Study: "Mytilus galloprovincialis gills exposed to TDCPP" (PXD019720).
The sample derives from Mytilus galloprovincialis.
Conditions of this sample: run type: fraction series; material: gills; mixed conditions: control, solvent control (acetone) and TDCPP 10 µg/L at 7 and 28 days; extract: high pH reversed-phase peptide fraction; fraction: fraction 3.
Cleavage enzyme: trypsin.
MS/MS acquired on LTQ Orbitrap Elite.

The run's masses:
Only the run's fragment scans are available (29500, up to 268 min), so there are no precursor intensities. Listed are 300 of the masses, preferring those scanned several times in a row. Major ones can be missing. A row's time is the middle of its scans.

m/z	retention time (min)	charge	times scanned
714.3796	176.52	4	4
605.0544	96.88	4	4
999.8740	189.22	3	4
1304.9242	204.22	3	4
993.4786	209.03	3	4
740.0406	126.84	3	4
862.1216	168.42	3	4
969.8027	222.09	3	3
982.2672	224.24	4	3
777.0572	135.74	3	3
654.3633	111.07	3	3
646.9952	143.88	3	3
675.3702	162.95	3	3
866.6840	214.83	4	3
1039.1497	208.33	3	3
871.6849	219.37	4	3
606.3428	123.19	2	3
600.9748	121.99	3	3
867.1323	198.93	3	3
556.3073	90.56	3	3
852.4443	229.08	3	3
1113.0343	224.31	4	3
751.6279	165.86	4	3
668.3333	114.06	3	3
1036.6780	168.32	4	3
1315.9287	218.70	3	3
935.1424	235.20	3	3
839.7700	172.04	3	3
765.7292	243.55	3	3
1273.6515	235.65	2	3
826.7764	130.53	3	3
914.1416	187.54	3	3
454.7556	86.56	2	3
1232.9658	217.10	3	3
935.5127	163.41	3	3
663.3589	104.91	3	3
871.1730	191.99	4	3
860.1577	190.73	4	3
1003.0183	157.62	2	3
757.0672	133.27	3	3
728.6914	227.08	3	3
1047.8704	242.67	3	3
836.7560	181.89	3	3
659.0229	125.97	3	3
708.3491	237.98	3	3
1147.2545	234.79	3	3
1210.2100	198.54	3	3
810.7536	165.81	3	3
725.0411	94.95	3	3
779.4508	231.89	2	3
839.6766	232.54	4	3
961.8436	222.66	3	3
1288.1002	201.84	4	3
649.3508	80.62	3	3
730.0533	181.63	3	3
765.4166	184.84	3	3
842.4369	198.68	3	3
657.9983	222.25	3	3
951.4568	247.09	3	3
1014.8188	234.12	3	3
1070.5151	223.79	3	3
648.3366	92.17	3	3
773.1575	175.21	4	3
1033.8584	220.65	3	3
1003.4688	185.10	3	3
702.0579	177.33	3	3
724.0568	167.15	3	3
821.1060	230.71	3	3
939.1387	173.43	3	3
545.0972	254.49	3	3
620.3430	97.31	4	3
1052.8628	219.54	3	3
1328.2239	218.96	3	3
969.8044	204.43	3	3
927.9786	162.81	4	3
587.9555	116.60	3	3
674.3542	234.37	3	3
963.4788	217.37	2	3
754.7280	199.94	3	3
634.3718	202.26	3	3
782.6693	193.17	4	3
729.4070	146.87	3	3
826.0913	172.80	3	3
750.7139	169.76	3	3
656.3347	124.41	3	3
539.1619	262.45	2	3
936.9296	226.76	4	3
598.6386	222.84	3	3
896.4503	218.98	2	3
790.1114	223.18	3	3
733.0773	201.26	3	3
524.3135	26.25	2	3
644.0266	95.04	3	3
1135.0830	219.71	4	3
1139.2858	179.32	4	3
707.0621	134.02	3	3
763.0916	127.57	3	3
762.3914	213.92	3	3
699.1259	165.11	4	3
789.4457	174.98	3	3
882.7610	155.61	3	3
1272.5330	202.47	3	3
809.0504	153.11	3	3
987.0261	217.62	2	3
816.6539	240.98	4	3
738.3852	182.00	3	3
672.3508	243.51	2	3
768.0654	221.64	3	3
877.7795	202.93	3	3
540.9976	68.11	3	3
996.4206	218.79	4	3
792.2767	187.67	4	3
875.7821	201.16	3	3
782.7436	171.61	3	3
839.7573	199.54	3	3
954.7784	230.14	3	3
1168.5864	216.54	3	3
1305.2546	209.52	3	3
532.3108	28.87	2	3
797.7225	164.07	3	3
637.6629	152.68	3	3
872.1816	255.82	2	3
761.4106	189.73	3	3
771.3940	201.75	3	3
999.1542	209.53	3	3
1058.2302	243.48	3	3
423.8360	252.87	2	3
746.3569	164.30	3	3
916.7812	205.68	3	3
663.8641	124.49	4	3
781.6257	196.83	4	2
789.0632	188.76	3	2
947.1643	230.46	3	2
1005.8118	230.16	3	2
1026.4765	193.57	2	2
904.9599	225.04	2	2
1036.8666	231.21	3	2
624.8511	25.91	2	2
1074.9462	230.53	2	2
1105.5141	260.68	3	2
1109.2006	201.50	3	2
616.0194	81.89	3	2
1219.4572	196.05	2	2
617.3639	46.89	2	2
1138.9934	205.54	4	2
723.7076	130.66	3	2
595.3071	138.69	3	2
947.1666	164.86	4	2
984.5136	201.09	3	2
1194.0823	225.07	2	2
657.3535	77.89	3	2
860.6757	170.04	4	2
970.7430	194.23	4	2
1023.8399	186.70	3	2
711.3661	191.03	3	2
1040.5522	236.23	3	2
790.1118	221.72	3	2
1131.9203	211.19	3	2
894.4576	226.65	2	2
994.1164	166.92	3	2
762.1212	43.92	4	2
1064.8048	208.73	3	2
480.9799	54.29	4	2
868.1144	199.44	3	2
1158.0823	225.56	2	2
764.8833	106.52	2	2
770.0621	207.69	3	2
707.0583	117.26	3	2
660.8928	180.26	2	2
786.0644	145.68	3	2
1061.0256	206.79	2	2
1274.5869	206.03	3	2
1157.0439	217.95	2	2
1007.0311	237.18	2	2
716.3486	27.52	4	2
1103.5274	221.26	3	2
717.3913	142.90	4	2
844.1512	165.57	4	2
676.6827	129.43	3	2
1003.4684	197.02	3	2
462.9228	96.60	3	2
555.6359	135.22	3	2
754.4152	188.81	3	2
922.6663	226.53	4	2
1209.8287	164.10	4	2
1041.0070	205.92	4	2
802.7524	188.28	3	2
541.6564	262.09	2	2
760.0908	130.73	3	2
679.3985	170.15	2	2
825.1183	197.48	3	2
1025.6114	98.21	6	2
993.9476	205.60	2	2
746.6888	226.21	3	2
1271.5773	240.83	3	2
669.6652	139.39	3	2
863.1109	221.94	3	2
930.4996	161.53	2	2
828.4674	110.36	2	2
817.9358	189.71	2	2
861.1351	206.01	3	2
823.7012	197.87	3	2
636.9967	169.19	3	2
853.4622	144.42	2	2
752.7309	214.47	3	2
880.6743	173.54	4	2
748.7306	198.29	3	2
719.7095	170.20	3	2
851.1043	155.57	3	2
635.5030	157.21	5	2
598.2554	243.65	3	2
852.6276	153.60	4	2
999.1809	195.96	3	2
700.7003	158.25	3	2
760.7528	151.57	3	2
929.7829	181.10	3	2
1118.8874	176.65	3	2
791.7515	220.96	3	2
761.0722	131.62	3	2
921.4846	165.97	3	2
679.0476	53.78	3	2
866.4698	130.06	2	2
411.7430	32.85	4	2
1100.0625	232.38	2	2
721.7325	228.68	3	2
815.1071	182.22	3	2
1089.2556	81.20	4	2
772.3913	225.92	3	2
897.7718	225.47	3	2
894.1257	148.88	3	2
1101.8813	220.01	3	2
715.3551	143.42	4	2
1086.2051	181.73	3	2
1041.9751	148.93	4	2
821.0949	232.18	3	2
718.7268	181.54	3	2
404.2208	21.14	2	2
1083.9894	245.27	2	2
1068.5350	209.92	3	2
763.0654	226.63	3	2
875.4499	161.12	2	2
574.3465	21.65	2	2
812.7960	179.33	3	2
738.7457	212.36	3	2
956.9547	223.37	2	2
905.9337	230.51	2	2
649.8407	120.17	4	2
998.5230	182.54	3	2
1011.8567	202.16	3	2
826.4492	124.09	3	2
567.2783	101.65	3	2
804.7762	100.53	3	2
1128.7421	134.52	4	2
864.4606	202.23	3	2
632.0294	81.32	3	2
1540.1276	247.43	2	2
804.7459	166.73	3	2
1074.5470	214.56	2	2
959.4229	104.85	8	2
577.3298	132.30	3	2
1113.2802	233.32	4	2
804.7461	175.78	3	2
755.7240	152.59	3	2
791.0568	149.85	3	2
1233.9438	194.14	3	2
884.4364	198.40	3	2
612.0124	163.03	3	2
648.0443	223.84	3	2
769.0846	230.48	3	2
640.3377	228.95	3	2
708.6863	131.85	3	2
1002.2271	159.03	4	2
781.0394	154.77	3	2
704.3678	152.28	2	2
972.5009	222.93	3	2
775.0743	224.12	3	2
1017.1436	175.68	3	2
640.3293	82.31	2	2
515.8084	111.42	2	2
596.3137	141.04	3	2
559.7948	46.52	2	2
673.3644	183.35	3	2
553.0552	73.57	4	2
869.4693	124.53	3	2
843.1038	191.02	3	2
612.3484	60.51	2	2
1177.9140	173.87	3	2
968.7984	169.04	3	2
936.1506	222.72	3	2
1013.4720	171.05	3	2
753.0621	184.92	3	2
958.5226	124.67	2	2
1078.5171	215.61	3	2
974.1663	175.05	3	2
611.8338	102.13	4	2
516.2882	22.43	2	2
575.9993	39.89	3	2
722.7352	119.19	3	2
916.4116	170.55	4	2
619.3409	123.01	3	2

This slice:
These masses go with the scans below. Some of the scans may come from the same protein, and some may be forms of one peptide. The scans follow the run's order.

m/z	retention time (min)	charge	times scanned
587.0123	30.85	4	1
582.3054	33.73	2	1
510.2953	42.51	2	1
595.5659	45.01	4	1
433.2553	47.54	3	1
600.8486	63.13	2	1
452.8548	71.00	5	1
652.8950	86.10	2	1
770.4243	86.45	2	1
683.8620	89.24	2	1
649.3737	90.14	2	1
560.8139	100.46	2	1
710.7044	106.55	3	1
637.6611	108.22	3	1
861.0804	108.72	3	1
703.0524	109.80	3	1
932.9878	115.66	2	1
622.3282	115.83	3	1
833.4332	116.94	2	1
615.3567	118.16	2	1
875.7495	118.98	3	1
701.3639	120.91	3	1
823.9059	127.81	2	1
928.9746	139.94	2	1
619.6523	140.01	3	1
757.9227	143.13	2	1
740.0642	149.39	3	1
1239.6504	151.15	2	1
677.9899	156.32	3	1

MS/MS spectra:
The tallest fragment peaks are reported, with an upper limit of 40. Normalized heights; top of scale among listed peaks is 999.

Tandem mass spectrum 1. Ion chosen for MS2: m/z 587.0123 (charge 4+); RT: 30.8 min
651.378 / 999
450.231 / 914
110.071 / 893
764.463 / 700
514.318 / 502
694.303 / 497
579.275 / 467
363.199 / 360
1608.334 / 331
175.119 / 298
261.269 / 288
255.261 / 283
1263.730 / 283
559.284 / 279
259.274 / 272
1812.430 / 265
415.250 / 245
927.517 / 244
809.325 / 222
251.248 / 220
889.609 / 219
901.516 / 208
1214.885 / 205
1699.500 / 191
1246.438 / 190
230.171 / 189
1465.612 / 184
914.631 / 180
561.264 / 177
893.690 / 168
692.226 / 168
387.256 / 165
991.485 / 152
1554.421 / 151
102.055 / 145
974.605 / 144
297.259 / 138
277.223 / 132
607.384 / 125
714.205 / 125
Peak assignments: {"b4": 651.378, "y4": 450.231, "immonium H": 110.071, "b5": 764.463, "b3": 514.318, "y6": 694.303, "y5": 579.275, "y3": 363.199, "y1": 175.119, "b2": 415.250, "y7": 809.325, "b6": 901.516, "tag ion": 230.171, "y5-H2O": 561.264, "a2": 387.256, "immonium E": 102.055}
ID: (+229.16)-NAVHIHM(+15.99)SDGNDDDESSTR
Confidence: 0.99
From: Superoxide dismutase, Cu-Zn family (MGAL_10B006249, A0A8B6H5V4)

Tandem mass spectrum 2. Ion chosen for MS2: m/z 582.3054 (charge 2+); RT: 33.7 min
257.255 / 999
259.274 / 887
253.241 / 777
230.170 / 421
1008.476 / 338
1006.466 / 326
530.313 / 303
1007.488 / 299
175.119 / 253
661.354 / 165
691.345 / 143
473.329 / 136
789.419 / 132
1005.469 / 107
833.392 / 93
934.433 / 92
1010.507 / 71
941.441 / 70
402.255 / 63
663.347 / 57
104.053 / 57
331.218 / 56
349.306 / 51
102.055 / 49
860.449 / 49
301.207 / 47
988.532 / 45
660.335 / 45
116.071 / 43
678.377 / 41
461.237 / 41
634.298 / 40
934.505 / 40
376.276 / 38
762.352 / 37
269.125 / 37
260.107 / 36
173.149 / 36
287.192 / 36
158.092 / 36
Peak assignments: {"tag ion": 230.170, "b3": 530.313, "y1": 175.119, "b4": 661.354, "b5": 789.419, "y7": 833.392, "b2": 402.255, "immonium M": 104.053, "b1": 331.218, "immonium E": 102.055, "b6": 860.449, "y5": 634.298, "y6": 762.352, "y1-NH3": 158.092}
ID: (+229.16)-TAQMQAER
Confidence: 0.99
From: Rootletin (MGAL_10B045041, A0A8B6DSH5)

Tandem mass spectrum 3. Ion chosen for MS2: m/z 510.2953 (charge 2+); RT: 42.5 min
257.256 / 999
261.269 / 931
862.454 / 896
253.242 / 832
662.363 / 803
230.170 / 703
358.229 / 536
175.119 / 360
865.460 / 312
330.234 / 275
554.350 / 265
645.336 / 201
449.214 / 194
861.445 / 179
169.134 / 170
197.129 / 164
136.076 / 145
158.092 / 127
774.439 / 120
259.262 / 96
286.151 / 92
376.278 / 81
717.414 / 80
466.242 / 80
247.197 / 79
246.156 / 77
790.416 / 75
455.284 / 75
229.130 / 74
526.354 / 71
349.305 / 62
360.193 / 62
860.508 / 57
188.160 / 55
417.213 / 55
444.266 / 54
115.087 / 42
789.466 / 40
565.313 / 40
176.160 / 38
Peak assignments: {"y6": 662.363, "tag ion": 230.170, "b1": 358.229, "y1": 175.119, "a1": 330.234, "b3": 554.350, "y6-NH3": 645.336, "y4-NH3": 449.214, "immonium Y": 136.076, "y1-NH3": 158.092, "b5": 774.439, "y3-NH3": 286.151, "b4": 717.414, "y4": 466.242, "y2": 246.156, "b2": 455.284, "y2-NH3": 229.130, "a3": 526.354, "internal PVY": 360.193, "internal PVYG": 417.213, "y5": 565.313}
ID: (+229.16)-QPVYGAR
Confidence: 0.99
From: EF-hand domain-containing protein (MGAL_10B074860, A0A8B6GHU1)

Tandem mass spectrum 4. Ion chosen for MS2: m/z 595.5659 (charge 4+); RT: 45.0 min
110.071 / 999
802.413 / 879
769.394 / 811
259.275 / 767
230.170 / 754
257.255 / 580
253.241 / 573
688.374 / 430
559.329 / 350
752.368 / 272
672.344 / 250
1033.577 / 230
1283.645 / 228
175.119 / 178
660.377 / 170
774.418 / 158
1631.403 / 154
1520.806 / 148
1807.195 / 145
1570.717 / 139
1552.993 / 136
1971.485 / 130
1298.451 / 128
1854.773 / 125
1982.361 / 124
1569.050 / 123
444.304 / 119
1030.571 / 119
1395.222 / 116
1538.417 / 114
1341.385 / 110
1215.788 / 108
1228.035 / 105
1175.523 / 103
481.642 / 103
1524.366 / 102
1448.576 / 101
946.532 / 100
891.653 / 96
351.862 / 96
Peak assignments: {"immonium H": 110.071, "b5": 802.413, "y7": 769.394, "tag ion": 230.170, "b4": 688.374, "b3": 559.329, "y7-NH3": 752.368, "y6": 672.344, "y1": 175.119, "a4": 660.377, "a5": 774.418, "b2": 444.304}
ID: (+229.16)-TLDENHNAEK(+229.16)PPNQSAR
Confidence: 0.90
From: F-box protein 20 (MGAL_10B014322, A0A8B6FPV5)

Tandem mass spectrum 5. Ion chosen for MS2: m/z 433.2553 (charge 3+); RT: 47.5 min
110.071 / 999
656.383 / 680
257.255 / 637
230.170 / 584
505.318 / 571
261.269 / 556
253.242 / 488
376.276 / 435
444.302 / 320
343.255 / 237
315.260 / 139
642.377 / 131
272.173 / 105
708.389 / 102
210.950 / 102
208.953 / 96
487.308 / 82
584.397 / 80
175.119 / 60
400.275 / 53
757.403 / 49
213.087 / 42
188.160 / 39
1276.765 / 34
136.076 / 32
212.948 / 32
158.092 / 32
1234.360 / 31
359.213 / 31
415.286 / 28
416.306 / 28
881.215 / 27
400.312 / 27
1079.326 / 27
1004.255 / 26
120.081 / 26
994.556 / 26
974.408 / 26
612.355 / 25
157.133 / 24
Peak assignments: {"immonium H": 110.071, "b4": 656.383, "tag ion": 230.170, "y2": 505.318, "y1": 376.276, "b2": 444.302, "b1": 343.255, "a1": 315.260, "y3": 642.377, "y2-H2O": 487.308, "y4": 757.403, "internal PD": 213.087, "a2": 416.306}
ID: (+229.16)-ITPDHEK(+229.16)
Confidence: 0.95
From: Hemicentin (MGAL_10B052986, A0A8B6GHQ6)

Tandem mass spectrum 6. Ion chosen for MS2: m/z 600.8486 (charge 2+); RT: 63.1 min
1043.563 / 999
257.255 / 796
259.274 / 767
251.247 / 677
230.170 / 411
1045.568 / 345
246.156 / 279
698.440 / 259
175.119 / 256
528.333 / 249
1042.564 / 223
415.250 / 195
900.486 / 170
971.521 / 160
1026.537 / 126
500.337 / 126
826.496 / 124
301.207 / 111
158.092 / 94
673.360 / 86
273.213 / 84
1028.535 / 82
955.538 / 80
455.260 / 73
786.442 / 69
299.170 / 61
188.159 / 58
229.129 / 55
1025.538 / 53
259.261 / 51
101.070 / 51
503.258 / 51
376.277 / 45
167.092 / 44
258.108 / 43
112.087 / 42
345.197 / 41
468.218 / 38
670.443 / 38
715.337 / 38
Peak assignments: {"tag ion": 230.170, "y2": 246.156, "b5": 698.440, "y1": 175.119, "b3": 528.333, "b2": 415.250, "y8": 900.486, "a3": 500.337, "b6": 826.496, "b1": 301.207, "y1-NH3": 158.092, "y6": 673.360, "a1": 273.213, "b7": 955.538, "y7": 786.442, "internal NLA": 299.170, "y2-NH3": 229.129, "immonium Q": 101.070, "y4": 503.258, "immonium R-NH3": 112.087, "a5": 670.443}
ID: (+229.16)-ANLAVQEAR
Confidence: 0.99
From: Dynein heavy chain, axonemal (MGAL_10B002493, A0A8B6FN07)

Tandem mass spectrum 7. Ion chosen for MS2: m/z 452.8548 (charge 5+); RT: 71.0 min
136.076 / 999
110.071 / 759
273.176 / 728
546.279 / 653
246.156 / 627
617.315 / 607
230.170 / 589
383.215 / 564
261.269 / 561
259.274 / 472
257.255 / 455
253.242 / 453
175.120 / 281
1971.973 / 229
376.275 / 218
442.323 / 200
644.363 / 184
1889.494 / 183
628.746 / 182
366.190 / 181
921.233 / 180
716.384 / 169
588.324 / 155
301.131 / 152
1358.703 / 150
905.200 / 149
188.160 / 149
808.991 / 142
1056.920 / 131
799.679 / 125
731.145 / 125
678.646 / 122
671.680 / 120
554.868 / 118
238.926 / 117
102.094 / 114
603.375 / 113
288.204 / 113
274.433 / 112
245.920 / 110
Peak assignments: {"immonium Y": 136.076, "immonium H": 110.071, "y4": 546.279, "y2": 246.156, "y5": 617.315, "tag ion": 230.170, "y3": 383.215, "y1": 175.120, "b3": 644.363, "y3-NH3": 366.190, "y6": 716.384, "internal YH": 301.131}
ID: (+229.16)-EREIDK(+229.16)DTVVAYHAR
Confidence: 0.99
From: Uncharacterized protein (MGAL_10B084930, A0A8B6HA86)

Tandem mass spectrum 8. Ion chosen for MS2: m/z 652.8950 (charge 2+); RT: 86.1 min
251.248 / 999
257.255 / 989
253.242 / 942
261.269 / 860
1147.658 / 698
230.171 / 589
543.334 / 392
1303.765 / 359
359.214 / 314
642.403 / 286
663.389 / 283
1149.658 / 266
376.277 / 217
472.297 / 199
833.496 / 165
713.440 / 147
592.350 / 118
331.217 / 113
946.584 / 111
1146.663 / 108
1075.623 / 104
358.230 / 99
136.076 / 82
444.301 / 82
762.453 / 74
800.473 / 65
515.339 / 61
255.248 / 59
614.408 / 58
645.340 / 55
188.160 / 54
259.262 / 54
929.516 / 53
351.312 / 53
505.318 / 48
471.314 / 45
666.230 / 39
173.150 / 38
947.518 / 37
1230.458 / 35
Peak assignments: {"tag ion": 230.171, "b3": 543.334, "b1": 359.214, "b4": 642.403, "y4": 663.389, "y1": 376.277, "b2": 472.297, "y6": 833.496, "b5": 713.440, "y3": 592.350, "a1": 331.217, "y7": 946.584, "a2": 444.301, "y5": 762.453, "b6": 800.473, "a3": 515.339, "a4": 614.408, "b7": 929.516, "y2": 505.318}
ID: (+229.16)-ELAVASEK(+229.16)
Confidence: 0.99
From: Dynein heavy chain, axonemal (MGAL_10B002493, A0A8B6FN07)

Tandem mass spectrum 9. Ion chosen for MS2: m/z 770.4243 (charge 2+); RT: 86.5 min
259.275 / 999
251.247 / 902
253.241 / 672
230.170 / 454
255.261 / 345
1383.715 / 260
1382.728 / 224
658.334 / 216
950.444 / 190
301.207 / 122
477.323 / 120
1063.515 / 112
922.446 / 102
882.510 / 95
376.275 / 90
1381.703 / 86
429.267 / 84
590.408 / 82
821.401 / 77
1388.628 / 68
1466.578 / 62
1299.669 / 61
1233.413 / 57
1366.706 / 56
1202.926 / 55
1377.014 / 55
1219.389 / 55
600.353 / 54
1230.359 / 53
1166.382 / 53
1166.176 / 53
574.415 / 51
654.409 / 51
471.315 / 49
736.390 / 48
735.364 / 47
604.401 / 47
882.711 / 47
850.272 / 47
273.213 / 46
Peak assignments: {"tag ion": 230.170, "b4": 658.334, "b6": 950.444, "b1": 301.207, "y2": 477.323, "b7": 1063.515, "a6": 922.446, "y5": 882.510, "y1": 376.275, "b2": 429.267, "y3": 590.408, "b5": 821.401, "a1": 273.213}
ID: (+229.16)-AQNDYEITK(+229.16)
Confidence: 0.99
From: Hemicentin (MGAL_10B052986, A0A8B6GHQ6)

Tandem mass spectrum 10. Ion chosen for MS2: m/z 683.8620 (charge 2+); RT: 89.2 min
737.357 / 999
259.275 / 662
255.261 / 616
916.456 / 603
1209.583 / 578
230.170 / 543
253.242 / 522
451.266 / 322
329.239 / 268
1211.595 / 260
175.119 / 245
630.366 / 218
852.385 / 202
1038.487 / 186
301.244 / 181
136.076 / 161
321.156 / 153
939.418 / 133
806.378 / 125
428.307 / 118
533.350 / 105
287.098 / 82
Peak assignments: {"y7": 737.357, "b8": 916.456, "tag ion": 230.170, "y3": 451.266, "b1": 329.239, "y1": 175.119, "b4": 630.366, "y8": 852.385, "y10": 1038.487, "a1": 301.244, "immonium Y": 136.076, "y2-NH3": 321.156, "y9": 939.418, "b2": 428.307, "internal N(+0.98)GGG": 287.098}
ID: (+229.16)-VVSN(+0.98)GGGDIYR
Confidence: 0.99
From: Hemicentin (MGAL_10B052986, A0A8B6GHQ6)

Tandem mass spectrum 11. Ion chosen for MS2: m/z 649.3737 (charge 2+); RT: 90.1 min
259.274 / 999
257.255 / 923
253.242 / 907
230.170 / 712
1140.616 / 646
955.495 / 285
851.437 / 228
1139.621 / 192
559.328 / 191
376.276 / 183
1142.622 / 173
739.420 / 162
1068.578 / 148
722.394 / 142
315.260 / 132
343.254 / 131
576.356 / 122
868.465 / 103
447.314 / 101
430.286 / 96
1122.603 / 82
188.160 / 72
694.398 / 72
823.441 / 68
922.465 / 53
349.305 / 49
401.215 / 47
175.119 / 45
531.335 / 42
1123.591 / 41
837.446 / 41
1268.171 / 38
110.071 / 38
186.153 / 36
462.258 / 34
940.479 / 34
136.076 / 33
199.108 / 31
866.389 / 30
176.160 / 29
Peak assignments: {"tag ion": 230.170, "y6": 955.495, "b5": 851.437, "b3": 559.328, "y1": 376.276, "y4": 739.420, "b4": 722.394, "a1": 315.260, "b1": 343.254, "y3": 576.356, "y5": 868.465, "y2": 447.314, "b2": 430.286, "a4": 694.398, "a5": 823.441, "b6": 922.465, "a3": 531.335, "immonium Y": 136.076}
ID: (+229.16)-LSEYEAK(+229.16)
Confidence: 0.99
From: Dynein heavy chain, axonemal (MGAL_10B002493, A0A8B6FN07)

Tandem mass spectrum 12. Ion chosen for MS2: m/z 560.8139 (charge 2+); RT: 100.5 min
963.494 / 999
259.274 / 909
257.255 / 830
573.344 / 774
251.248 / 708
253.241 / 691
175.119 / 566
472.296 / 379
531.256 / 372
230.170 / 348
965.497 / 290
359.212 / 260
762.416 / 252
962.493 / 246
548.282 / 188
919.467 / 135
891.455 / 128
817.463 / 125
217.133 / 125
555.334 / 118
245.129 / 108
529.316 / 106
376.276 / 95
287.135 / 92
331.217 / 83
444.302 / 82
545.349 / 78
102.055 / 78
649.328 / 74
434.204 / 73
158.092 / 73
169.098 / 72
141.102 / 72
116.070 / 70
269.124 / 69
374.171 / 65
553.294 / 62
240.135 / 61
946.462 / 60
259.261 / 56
Peak assignments: {"b3": 573.344, "y1": 175.119, "b2": 472.296, "y4-NH3": 531.256, "tag ion": 230.170, "b1": 359.212, "y6": 762.416, "y4": 548.282, "b5": 817.463, "b3-H2O": 555.334, "y2-NH3": 287.135, "a1": 331.217, "a2": 444.302, "a3": 545.349, "immonium E": 102.055, "y5": 649.328, "y3-NH3": 434.204, "y1-NH3": 158.092, "internal PFE": 374.171}
ID: (+229.16)-ELTPFER
Confidence: 0.98
From: Dynein heavy chain, axonemal (MGAL_10B002493, A0A8B6FN07)

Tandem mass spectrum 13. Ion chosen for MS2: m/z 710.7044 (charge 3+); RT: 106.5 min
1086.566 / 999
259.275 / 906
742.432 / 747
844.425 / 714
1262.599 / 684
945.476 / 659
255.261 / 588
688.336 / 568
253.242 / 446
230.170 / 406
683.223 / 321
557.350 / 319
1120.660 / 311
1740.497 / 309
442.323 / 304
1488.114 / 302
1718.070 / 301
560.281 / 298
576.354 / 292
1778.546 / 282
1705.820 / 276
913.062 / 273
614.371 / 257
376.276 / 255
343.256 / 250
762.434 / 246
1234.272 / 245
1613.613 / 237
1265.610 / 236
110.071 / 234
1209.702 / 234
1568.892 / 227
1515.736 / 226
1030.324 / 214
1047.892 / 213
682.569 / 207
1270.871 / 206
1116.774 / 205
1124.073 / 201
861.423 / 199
Peak assignments: {"b8": 1086.566, "b5": 742.432, "y10": 844.425, "y11": 945.476, "y8": 688.336, "tag ion": 230.170, "b3": 557.350, "b2": 442.323, "y6": 560.281, "b4": 614.371, "b1": 343.256}
ID: (+229.16)-IVN(+0.98)GQTQDVTGVGAPGSGSR
Confidence: 0.99
From: Hemicentin (MGAL_10B052986, A0A8B6GHQ6)

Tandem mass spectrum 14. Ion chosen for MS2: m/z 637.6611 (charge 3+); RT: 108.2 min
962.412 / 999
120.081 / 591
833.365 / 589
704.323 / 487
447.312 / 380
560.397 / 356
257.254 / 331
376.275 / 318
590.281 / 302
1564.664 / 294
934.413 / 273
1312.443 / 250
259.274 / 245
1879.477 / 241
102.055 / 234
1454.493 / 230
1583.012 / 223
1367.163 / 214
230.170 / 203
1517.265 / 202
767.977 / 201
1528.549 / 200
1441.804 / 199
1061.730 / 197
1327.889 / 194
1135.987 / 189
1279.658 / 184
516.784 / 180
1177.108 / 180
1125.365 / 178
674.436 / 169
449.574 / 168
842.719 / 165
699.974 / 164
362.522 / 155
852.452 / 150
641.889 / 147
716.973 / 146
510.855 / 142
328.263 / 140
Peak assignments: {"b6": 962.412, "immonium F": 120.081, "b5": 833.365, "b4": 704.323, "y2": 447.312, "y3": 560.397, "y1": 376.275, "b3": 590.281, "a6": 934.413, "immonium E": 102.055, "tag ion": 230.170, "y4": 674.436}
ID: (+229.16)-EAC(+57.02)NEEFQNLAK(+229.16)
Confidence: 0.99
From: EF-hand domain-containing protein (MGAL_10B074860, A0A8B6GHU1)

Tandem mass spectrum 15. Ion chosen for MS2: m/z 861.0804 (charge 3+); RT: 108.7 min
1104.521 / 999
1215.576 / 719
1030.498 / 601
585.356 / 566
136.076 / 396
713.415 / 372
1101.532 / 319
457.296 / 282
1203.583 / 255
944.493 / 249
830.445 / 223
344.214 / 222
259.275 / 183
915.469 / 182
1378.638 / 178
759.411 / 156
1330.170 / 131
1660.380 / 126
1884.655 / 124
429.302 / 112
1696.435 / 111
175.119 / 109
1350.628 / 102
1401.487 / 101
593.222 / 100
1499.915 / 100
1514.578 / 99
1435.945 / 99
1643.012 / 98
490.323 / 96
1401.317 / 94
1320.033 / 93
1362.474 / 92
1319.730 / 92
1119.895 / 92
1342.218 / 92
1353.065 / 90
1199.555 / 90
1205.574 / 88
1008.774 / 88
Peak assignments: {"y10": 1104.521, "b9": 1215.576, "b7": 1030.498, "b3": 585.356, "immonium Y": 136.076, "b4": 713.415, "b8": 1101.532, "b2": 457.296, "y11": 1203.583, "y9": 944.493, "y8": 830.445, "b1": 344.214, "b6": 915.469, "b10": 1378.638, "y7": 759.411, "a2": 429.302, "y1": 175.119}
ID: (+229.16)-NIQQSDDANYVC(+57.02)NAQNTAGLR
Confidence: 0.99
From: Hemicentin (MGAL_10B052986, A0A8B6GHQ6)

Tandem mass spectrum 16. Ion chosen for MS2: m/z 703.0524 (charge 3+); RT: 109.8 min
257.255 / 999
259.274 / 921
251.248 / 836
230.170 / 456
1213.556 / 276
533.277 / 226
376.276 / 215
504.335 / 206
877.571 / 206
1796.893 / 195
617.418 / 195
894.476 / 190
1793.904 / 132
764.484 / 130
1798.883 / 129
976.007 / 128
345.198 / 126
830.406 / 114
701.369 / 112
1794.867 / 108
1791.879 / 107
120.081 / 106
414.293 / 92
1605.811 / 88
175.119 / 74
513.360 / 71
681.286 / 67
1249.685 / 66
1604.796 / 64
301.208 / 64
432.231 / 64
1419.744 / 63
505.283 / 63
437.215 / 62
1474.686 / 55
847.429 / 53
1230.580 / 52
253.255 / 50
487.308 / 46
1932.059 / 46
Peak assignments: {"tag ion": 230.170, "b9-NH3": 1213.556, "b3": 533.277, "y1": 376.276, "y2": 504.335, "y5": 877.571, "y3": 617.418, "y4": 764.484, "b1": 345.198, "b6": 830.406, "b5": 701.369, "immonium F": 120.081, "b2": 432.231, "a3": 505.283, "b9": 1230.580, "y2-NH3": 487.308}
ID: (+229.16)-DSTPAEREDLFIQK(+229.16)
Confidence: 0.99
From: Serine/threonine-protein phosphatase 2A regulatory subunit B (MGAL_10B068260, A0A8B6EUJ4)

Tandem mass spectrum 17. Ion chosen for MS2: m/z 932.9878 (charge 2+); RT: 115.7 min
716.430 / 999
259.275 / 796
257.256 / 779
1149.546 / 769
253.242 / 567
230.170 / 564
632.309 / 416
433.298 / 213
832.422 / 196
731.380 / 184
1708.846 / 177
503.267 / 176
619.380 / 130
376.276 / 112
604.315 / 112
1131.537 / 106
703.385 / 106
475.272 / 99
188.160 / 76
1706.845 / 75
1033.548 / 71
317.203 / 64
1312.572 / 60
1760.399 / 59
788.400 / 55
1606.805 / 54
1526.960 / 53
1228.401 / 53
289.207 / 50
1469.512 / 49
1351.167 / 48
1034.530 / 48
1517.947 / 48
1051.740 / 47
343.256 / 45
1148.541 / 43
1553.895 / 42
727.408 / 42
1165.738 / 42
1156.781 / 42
Peak assignments: {"y4": 716.430, "b9": 1149.546, "tag ion": 230.170, "b4": 632.309, "y2": 433.298, "b6": 832.422, "b5": 731.380, "b3": 503.267, "y3": 619.380, "y1": 376.276, "a4": 604.315, "b9-H2O": 1131.537, "a5": 703.385, "a3": 475.272, "y7": 1033.548, "b1": 317.203, "a1": 289.207, "b8": 1034.530}
ID: (+229.16)-SGEEVTTTDPWGK(+229.16)
Confidence: 0.99
From: Uncharacterized protein (MGAL_10B067292, A0A8B6BK61)

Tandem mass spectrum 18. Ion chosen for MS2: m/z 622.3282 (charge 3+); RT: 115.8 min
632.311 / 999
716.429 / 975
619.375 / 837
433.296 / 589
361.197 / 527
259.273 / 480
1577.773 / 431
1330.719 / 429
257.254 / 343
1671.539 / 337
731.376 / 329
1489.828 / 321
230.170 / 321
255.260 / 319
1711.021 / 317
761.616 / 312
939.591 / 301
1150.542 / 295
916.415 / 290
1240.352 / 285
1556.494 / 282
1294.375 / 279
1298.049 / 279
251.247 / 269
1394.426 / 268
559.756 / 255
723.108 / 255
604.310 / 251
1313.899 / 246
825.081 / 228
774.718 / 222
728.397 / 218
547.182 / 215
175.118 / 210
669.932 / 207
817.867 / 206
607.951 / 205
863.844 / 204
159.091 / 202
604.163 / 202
Same neutral mass as scan 17, at another charge and at about the same time. Recurring here: scan 17's b4, b5, y2, y3 and y4.
Peak assignments: {"b4": 632.311, "y4": 716.429, "y3": 619.375, "y2": 433.296, "b5": 731.376, "tag ion": 230.170, "a4": 604.310, "immonium W": 159.091}
ID: (+229.16)-SGEEVTTTDPWGK(+229.16)
Confidence: 0.90
From: Uncharacterized protein (MGAL_10B067292, A0A8B6BK61)

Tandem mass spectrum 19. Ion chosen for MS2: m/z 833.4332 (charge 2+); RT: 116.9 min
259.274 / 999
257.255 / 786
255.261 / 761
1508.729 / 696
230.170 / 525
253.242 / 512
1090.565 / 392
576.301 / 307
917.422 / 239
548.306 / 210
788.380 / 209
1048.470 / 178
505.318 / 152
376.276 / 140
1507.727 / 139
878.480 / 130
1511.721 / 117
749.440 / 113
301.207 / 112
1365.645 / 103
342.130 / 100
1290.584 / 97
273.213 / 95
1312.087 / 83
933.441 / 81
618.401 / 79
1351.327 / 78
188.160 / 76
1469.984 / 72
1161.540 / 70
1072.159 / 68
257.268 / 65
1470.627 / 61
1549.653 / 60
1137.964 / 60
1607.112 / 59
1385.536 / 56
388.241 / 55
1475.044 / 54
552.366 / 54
Peak assignments: {"tag ion": 230.170, "y7": 1090.565, "b4": 576.301, "b7": 917.422, "a4": 548.306, "b6": 788.380, "b8": 1048.470, "y2": 505.318, "y1": 376.276, "y5": 878.480, "y4": 749.440, "b1": 301.207, "y10": 1365.645, "internal PDE": 342.130, "b10": 1290.584, "a1": 273.213, "y3": 618.401, "b9": 1161.540, "b2": 388.241}
ID: (+229.16)-ASGMPDEMIEK(+229.16)
Confidence: 0.99
From: Uncharacterized protein (MGAL_10B067292, A0A8B6BK61)

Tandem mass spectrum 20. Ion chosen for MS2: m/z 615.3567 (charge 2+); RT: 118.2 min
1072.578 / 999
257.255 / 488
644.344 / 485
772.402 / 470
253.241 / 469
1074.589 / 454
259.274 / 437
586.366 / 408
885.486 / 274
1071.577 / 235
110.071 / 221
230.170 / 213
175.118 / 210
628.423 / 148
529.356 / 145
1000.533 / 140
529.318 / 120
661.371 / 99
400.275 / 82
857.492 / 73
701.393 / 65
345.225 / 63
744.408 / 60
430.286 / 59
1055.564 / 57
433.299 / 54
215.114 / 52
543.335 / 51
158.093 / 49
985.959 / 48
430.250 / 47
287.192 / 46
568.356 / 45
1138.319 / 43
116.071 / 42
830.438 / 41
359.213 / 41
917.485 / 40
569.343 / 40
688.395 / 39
Peak assignments: {"b4": 644.344, "b5": 772.402, "y5": 586.366, "b6": 885.486, "tag ion": 230.170, "y1": 175.118, "b3": 529.318, "b2": 400.275, "a6": 857.492, "y6": 701.393, "y3": 345.225, "a5": 744.408, "y2-NH3": 215.114, "y1-NH3": 158.093, "b1": 287.192, "y7": 830.438, "y5-NH3": 569.343}
ID: (+229.16)-GLEDQLLGR
Confidence: 0.99
From: Dynein heavy chain, axonemal (MGAL_10B002493, A0A8B6FN07)

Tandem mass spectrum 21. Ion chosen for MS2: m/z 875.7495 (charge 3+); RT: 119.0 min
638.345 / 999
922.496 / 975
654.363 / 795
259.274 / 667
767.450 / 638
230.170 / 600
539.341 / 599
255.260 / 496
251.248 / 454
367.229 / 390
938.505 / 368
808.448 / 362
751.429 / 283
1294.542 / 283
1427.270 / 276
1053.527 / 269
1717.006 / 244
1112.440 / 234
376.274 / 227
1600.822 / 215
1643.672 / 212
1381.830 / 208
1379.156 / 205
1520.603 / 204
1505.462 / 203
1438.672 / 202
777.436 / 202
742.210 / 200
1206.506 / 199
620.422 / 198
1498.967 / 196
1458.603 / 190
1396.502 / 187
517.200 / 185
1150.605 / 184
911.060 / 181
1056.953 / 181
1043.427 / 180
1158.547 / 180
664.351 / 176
Peak assignments: {"b4": 638.345, "b7": 922.496, "y3": 654.363, "y4": 767.450, "tag ion": 230.170, "y2": 539.341, "b1": 367.229, "y6": 938.505, "b6": 808.448, "b5": 751.429, "y7": 1053.527, "y1": 376.274, "y10-NH3": 1458.603, "b9": 1150.605}
ID: (+229.16)-HVGDLGNIDC(+57.02)DM(+15.99)N(+0.98)GNIDYK(+229.16)
Confidence: 0.85
From: Superoxide dismutase, Cu-Zn family (MGAL_10B006249, A0A8B6H5V4)

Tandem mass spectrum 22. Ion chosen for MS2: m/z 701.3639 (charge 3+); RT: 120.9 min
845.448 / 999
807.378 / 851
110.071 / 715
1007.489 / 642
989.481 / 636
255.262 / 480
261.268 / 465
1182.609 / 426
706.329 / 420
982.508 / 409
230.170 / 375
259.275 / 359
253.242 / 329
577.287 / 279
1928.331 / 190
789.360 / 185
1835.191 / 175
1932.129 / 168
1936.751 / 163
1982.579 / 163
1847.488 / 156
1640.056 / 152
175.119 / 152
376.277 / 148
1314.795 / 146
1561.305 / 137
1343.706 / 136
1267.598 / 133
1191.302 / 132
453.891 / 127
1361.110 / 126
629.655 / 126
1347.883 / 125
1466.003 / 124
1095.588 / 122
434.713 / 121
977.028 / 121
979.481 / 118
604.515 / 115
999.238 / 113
Peak assignments: {"y8": 845.448, "b5": 807.378, "immonium H": 110.071, "b7": 1007.489, "b7-H2O": 989.481, "y11": 1182.609, "b4": 706.329, "y9": 982.508, "tag ion": 230.170, "b3": 577.287, "b5-H2O": 789.360, "y1": 175.119, "y10": 1095.588}
ID: (+229.16)-MTDETISLHGENSLIGR
Confidence: 0.99
From: Superoxide dismutase, Cu-Zn family (MGAL_10B006249, A0A8B6H5V4)

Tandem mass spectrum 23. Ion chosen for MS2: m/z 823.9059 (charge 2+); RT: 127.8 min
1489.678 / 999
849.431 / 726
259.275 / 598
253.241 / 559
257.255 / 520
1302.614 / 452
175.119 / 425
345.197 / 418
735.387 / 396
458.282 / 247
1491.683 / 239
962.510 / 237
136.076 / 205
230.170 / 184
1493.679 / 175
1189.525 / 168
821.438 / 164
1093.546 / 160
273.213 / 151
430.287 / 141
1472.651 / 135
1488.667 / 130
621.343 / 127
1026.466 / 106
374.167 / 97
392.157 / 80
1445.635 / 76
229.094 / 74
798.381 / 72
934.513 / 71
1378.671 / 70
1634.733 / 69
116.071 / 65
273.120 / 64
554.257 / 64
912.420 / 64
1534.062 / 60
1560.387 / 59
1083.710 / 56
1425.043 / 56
Peak assignments: {"b5": 849.431, "y10": 1302.614, "y1": 175.119, "b1": 345.197, "b4": 735.387, "b2": 458.282, "b6": 962.510, "immonium Y": 136.076, "tag ion": 230.170, "y9": 1189.525, "a5": 821.438, "b7": 1093.546, "a2": 430.287, "b3": 621.343, "y8": 1026.466, "y3-NH3": 374.167, "internal YNN": 392.157, "internal NN": 229.094, "y6": 798.381, "a6": 934.513, "y2-NH3": 273.120, "y4": 554.257, "y7": 912.420}
ID: (+229.16)-DIYNNIMYTDR
Confidence: 0.99
From: Alpha-1,4 glucan phosphorylase (MGAL_10B047227, A0A8B6CW94)

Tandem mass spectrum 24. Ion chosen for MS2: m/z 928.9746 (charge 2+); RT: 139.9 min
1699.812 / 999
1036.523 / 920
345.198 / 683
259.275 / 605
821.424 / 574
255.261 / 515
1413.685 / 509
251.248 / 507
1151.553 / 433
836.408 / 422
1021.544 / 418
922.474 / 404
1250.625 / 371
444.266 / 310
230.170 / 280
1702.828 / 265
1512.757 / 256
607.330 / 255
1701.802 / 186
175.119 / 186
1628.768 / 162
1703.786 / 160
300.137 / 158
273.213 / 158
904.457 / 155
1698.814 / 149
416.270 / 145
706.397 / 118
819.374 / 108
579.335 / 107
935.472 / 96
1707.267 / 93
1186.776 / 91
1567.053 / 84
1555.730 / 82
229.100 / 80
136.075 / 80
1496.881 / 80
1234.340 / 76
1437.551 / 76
Peak assignments: {"y10": 1036.523, "b1": 345.198, "b5": 821.424, "y13": 1413.685, "y11": 1151.553, "y8": 836.408, "b7": 1021.544, "b6": 922.474, "y12": 1250.625, "b2": 444.266, "tag ion": 230.170, "y14": 1512.757, "b3": 607.330, "y1": 175.119, "internal PMA": 300.137, "b6-H2O": 904.457, "a2": 416.270, "b4": 706.397, "a3": 579.335, "y9": 935.472, "internal PM": 229.100, "immonium Y": 136.075}
ID: (+229.16)-DVYVDTVPMAYGAAR
Confidence: 0.99
From: Hemicentin (MGAL_10B052986, A0A8B6GHQ6)

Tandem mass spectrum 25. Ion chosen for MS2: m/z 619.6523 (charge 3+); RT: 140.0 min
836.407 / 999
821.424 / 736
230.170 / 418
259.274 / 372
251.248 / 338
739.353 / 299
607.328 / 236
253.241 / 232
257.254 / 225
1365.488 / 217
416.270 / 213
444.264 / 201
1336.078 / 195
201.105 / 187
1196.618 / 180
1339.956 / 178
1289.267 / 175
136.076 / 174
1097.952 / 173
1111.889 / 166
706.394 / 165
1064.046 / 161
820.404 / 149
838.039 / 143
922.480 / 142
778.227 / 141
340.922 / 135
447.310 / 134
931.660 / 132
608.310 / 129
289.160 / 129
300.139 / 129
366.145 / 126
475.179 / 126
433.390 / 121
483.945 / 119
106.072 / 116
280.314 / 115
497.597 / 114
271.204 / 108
The same neutral mass as scan 24, at another charge and at about the same time. The peaks in common include that scan's b2, b3, b4, b5 and y8.
Peak assignments: {"y8": 836.407, "b5": 821.424, "tag ion": 230.170, "y7": 739.353, "b3": 607.328, "a2": 416.270, "b2": 444.264, "immonium Y": 136.076, "b4": 706.394, "y6": 608.310, "internal PMA": 300.139, "internal MAY": 366.145}
ID: (+229.16)-DVYVDTVPMAYGAAR
Confidence: 0.99
From: Hemicentin (MGAL_10B052986, A0A8B6GHQ6)

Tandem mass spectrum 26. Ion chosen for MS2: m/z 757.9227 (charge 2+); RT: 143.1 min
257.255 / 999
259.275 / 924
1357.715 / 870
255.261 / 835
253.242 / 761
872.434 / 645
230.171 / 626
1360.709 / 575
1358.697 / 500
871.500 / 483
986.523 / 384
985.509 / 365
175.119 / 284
Peak assignments: {"b6": 872.434, "tag ion": 230.171, "y7": 871.500, "y8": 986.523, "b7": 985.509, "y1": 175.119}
ID: (+229.16)-IADDNNLLELR
Confidence: 0.95
From: Spermine oxidase (MGAL_10B088894, A0A8B6DET1)

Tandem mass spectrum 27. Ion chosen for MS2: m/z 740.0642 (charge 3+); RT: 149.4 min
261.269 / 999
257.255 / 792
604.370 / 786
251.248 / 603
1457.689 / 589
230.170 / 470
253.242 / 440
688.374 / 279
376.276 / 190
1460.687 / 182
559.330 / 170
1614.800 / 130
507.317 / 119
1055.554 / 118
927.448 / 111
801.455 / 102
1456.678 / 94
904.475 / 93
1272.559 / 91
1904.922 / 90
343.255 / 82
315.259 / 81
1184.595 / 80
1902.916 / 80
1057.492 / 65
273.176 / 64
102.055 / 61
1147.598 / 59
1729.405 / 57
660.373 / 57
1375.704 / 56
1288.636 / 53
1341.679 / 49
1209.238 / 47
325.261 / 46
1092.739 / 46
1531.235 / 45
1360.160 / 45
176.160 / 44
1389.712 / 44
Peak assignments: {"y3": 604.370, "tag ion": 230.170, "b4": 688.374, "y1": 376.276, "b3": 559.330, "y2": 507.317, "b7-NH3": 1055.554, "b5": 801.455, "y6": 904.475, "b1": 343.255, "a1": 315.259, "b8-NH3": 1184.595, "immonium E": 102.055, "a4": 660.373}
ID: (+229.16)-LTDEIRDEIANDPMK(+229.16)
Confidence: 0.99
From: EF-hand domain-containing protein (MGAL_10B074860, A0A8B6GHU1)

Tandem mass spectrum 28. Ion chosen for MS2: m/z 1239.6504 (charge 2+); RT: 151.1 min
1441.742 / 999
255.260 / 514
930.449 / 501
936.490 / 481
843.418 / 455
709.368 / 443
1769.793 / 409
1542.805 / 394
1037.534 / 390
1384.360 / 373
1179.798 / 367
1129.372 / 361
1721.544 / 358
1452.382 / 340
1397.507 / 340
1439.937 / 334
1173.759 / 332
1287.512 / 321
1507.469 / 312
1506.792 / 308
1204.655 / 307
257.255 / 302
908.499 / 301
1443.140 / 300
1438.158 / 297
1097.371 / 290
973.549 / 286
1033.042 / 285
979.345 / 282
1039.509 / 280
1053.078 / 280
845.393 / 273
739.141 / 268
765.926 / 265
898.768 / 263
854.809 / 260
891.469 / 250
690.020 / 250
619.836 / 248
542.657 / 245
Peak assignments: {"y13": 1441.742, "y8": 930.449, "b7": 936.490, "y7": 843.418, "b5": 709.368, "y14": 1542.805, "b8": 1037.534, "a7": 908.499}
ID: (+229.16)-YTGGTVQTPSLTISPVEEVDR
Confidence: 0.90
From: Hemicentin (MGAL_10B052986, A0A8B6GHQ6)

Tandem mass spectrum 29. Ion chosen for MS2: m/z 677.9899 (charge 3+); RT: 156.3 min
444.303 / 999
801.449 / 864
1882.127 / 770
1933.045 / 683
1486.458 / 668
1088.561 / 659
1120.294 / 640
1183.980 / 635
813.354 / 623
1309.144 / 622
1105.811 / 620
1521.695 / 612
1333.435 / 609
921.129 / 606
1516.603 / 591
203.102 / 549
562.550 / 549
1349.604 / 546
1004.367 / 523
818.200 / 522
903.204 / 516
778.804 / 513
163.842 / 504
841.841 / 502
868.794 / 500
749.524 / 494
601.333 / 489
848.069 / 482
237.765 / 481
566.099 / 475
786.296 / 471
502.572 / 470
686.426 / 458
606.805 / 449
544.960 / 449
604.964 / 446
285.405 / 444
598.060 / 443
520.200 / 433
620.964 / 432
Peak assignments: {"b2": 444.303, "b5": 801.449, "b8": 1088.561, "y6": 813.354, "b4": 686.426}
ID: (+229.16)-LTLEDGTEMTC(+57.02)EFTR
Confidence: 0.90
From: Uncharacterized protein (MGAL_10B067292, A0A8B6BK61)

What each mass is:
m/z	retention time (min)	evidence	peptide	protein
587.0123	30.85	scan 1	(+229.16)-NAVHIHM(+15.99)SDGNDDDESSTR	Superoxide dismutase, Cu-Zn family (A0A8B6H5V4)
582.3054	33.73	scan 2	(+229.16)-TAQMQAER	Rootletin (A0A8B6DSH5)
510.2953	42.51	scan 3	(+229.16)-QPVYGAR	EF-hand domain-containing protein (A0A8B6GHU1)
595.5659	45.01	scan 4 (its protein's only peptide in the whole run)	(+229.16)-TLDENHNAEK(+229.16)PPNQSAR	F-box protein 20 (A0A8B6FPV5) (rests on one peptide)
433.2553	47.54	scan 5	(+229.16)-ITPDHEK(+229.16)	Hemicentin (A0A8B6GHQ6)
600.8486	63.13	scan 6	(+229.16)-ANLAVQEAR	Dynein heavy chain, axonemal (A0A8B6FN07)
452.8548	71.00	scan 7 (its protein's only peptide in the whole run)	(+229.16)-EREIDK(+229.16)DTVVAYHAR	Uncharacterized protein (A0A8B6HA86) (rests on one peptide)
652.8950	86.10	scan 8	(+229.16)-ELAVASEK(+229.16)	Dynein heavy chain, axonemal (A0A8B6FN07)
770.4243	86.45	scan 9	(+229.16)-AQNDYEITK(+229.16)	Hemicentin (A0A8B6GHQ6)
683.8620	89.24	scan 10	(+229.16)-VVSN(+0.98)GGGDIYR	Hemicentin (A0A8B6GHQ6)
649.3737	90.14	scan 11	(+229.16)-LSEYEAK(+229.16)	Dynein heavy chain, axonemal (A0A8B6FN07)
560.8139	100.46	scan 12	(+229.16)-ELTPFER	Dynein heavy chain, axonemal (A0A8B6FN07)
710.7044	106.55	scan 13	(+229.16)-IVN(+0.98)GQTQDVTGVGAPGSGSR	Hemicentin (A0A8B6GHQ6)
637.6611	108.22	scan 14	(+229.16)-EAC(+57.02)NEEFQNLAK(+229.16)	EF-hand domain-containing protein (A0A8B6GHU1)
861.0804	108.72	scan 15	(+229.16)-NIQQSDDANYVC(+57.02)NAQNTAGLR	Hemicentin (A0A8B6GHQ6)
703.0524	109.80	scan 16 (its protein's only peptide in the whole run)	(+229.16)-DSTPAEREDLFIQK(+229.16)	Serine/threonine-protein phosphatase 2A regulatory subunit B (A0A8B6EUJ4) (rests on one peptide)
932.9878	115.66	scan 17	(+229.16)-SGEEVTTTDPWGK(+229.16)	Uncharacterized protein (A0A8B6BK61)
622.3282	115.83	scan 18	(+229.16)-SGEEVTTTDPWGK(+229.16)	Uncharacterized protein (A0A8B6BK61)
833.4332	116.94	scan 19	(+229.16)-ASGMPDEMIEK(+229.16)	Uncharacterized protein (A0A8B6BK61)
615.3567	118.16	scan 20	(+229.16)-GLEDQLLGR	Dynein heavy chain, axonemal (A0A8B6FN07)
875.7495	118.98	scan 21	(+229.16)-HVGDLGNIDC(+57.02)DM(+15.99)N(+0.98)GNIDYK(+229.16)	Superoxide dismutase, Cu-Zn family (A0A8B6H5V4)
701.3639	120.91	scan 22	(+229.16)-MTDETISLHGENSLIGR	Superoxide dismutase, Cu-Zn family (A0A8B6H5V4)
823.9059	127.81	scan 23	(+229.16)-DIYNNIMYTDR	Alpha-1,4 glucan phosphorylase (A0A8B6CW94)
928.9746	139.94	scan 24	(+229.16)-DVYVDTVPMAYGAAR	Hemicentin (A0A8B6GHQ6)
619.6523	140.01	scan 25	(+229.16)-DVYVDTVPMAYGAAR	Hemicentin (A0A8B6GHQ6)
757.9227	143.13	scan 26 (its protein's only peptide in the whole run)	(+229.16)-IADDNNLLELR	Spermine oxidase (A0A8B6DET1) (rests on one peptide)
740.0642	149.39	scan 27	(+229.16)-LTDEIRDEIANDPMK(+229.16)	EF-hand domain-containing protein (A0A8B6GHU1)
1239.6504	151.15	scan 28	(+229.16)-YTGGTVQTPSLTISPVEEVDR	Hemicentin (A0A8B6GHQ6)
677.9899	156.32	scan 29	(+229.16)-LTLEDGTEMTC(+57.02)EFTR	Uncharacterized protein (A0A8B6BK61)

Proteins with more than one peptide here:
- Scans 1, 21 and 22: 3 peptides of Superoxide dismutase, Cu-Zn family (MGAL_10B006249, A0A8B6H5V4). These scans cover residues 68-86 and 235-270 of its 423 residues.
- Scans 3, 14 and 27: 3 peptides of EF-hand domain-containing protein (MGAL_10B074860, A0A8B6GHU1). These scans cover residues 4-15, 333-339 and 430-444 of its 558 residues.
- Scans 5, 9, 10, 13, 15, 24, 25 and 28: 7 peptides of Hemicentin (MGAL_10B052986, A0A8B6GHQ6). These scans cover residues 925-945, 1617-1636, 3455-3475, 3920-3926, 3950-3973 and 4040-4050 of its 4073 residues.
- Scans 6, 8, 11, 12 and 20: 5 peptides of Dynein heavy chain, axonemal (MGAL_10B002493, A0A8B6FN07). These scans cover residues 526-532, 1215-1221, 2571-2578, 2769-2777 and 3063-3071 of its 3966 residues.
- Scans 17, 18, 19 and 29: 3 peptides of Uncharacterized protein (MGAL_10B067292, A0A8B6BK61). These scans cover residues 24-34, 69-81 and 125-139 of its 141 residues.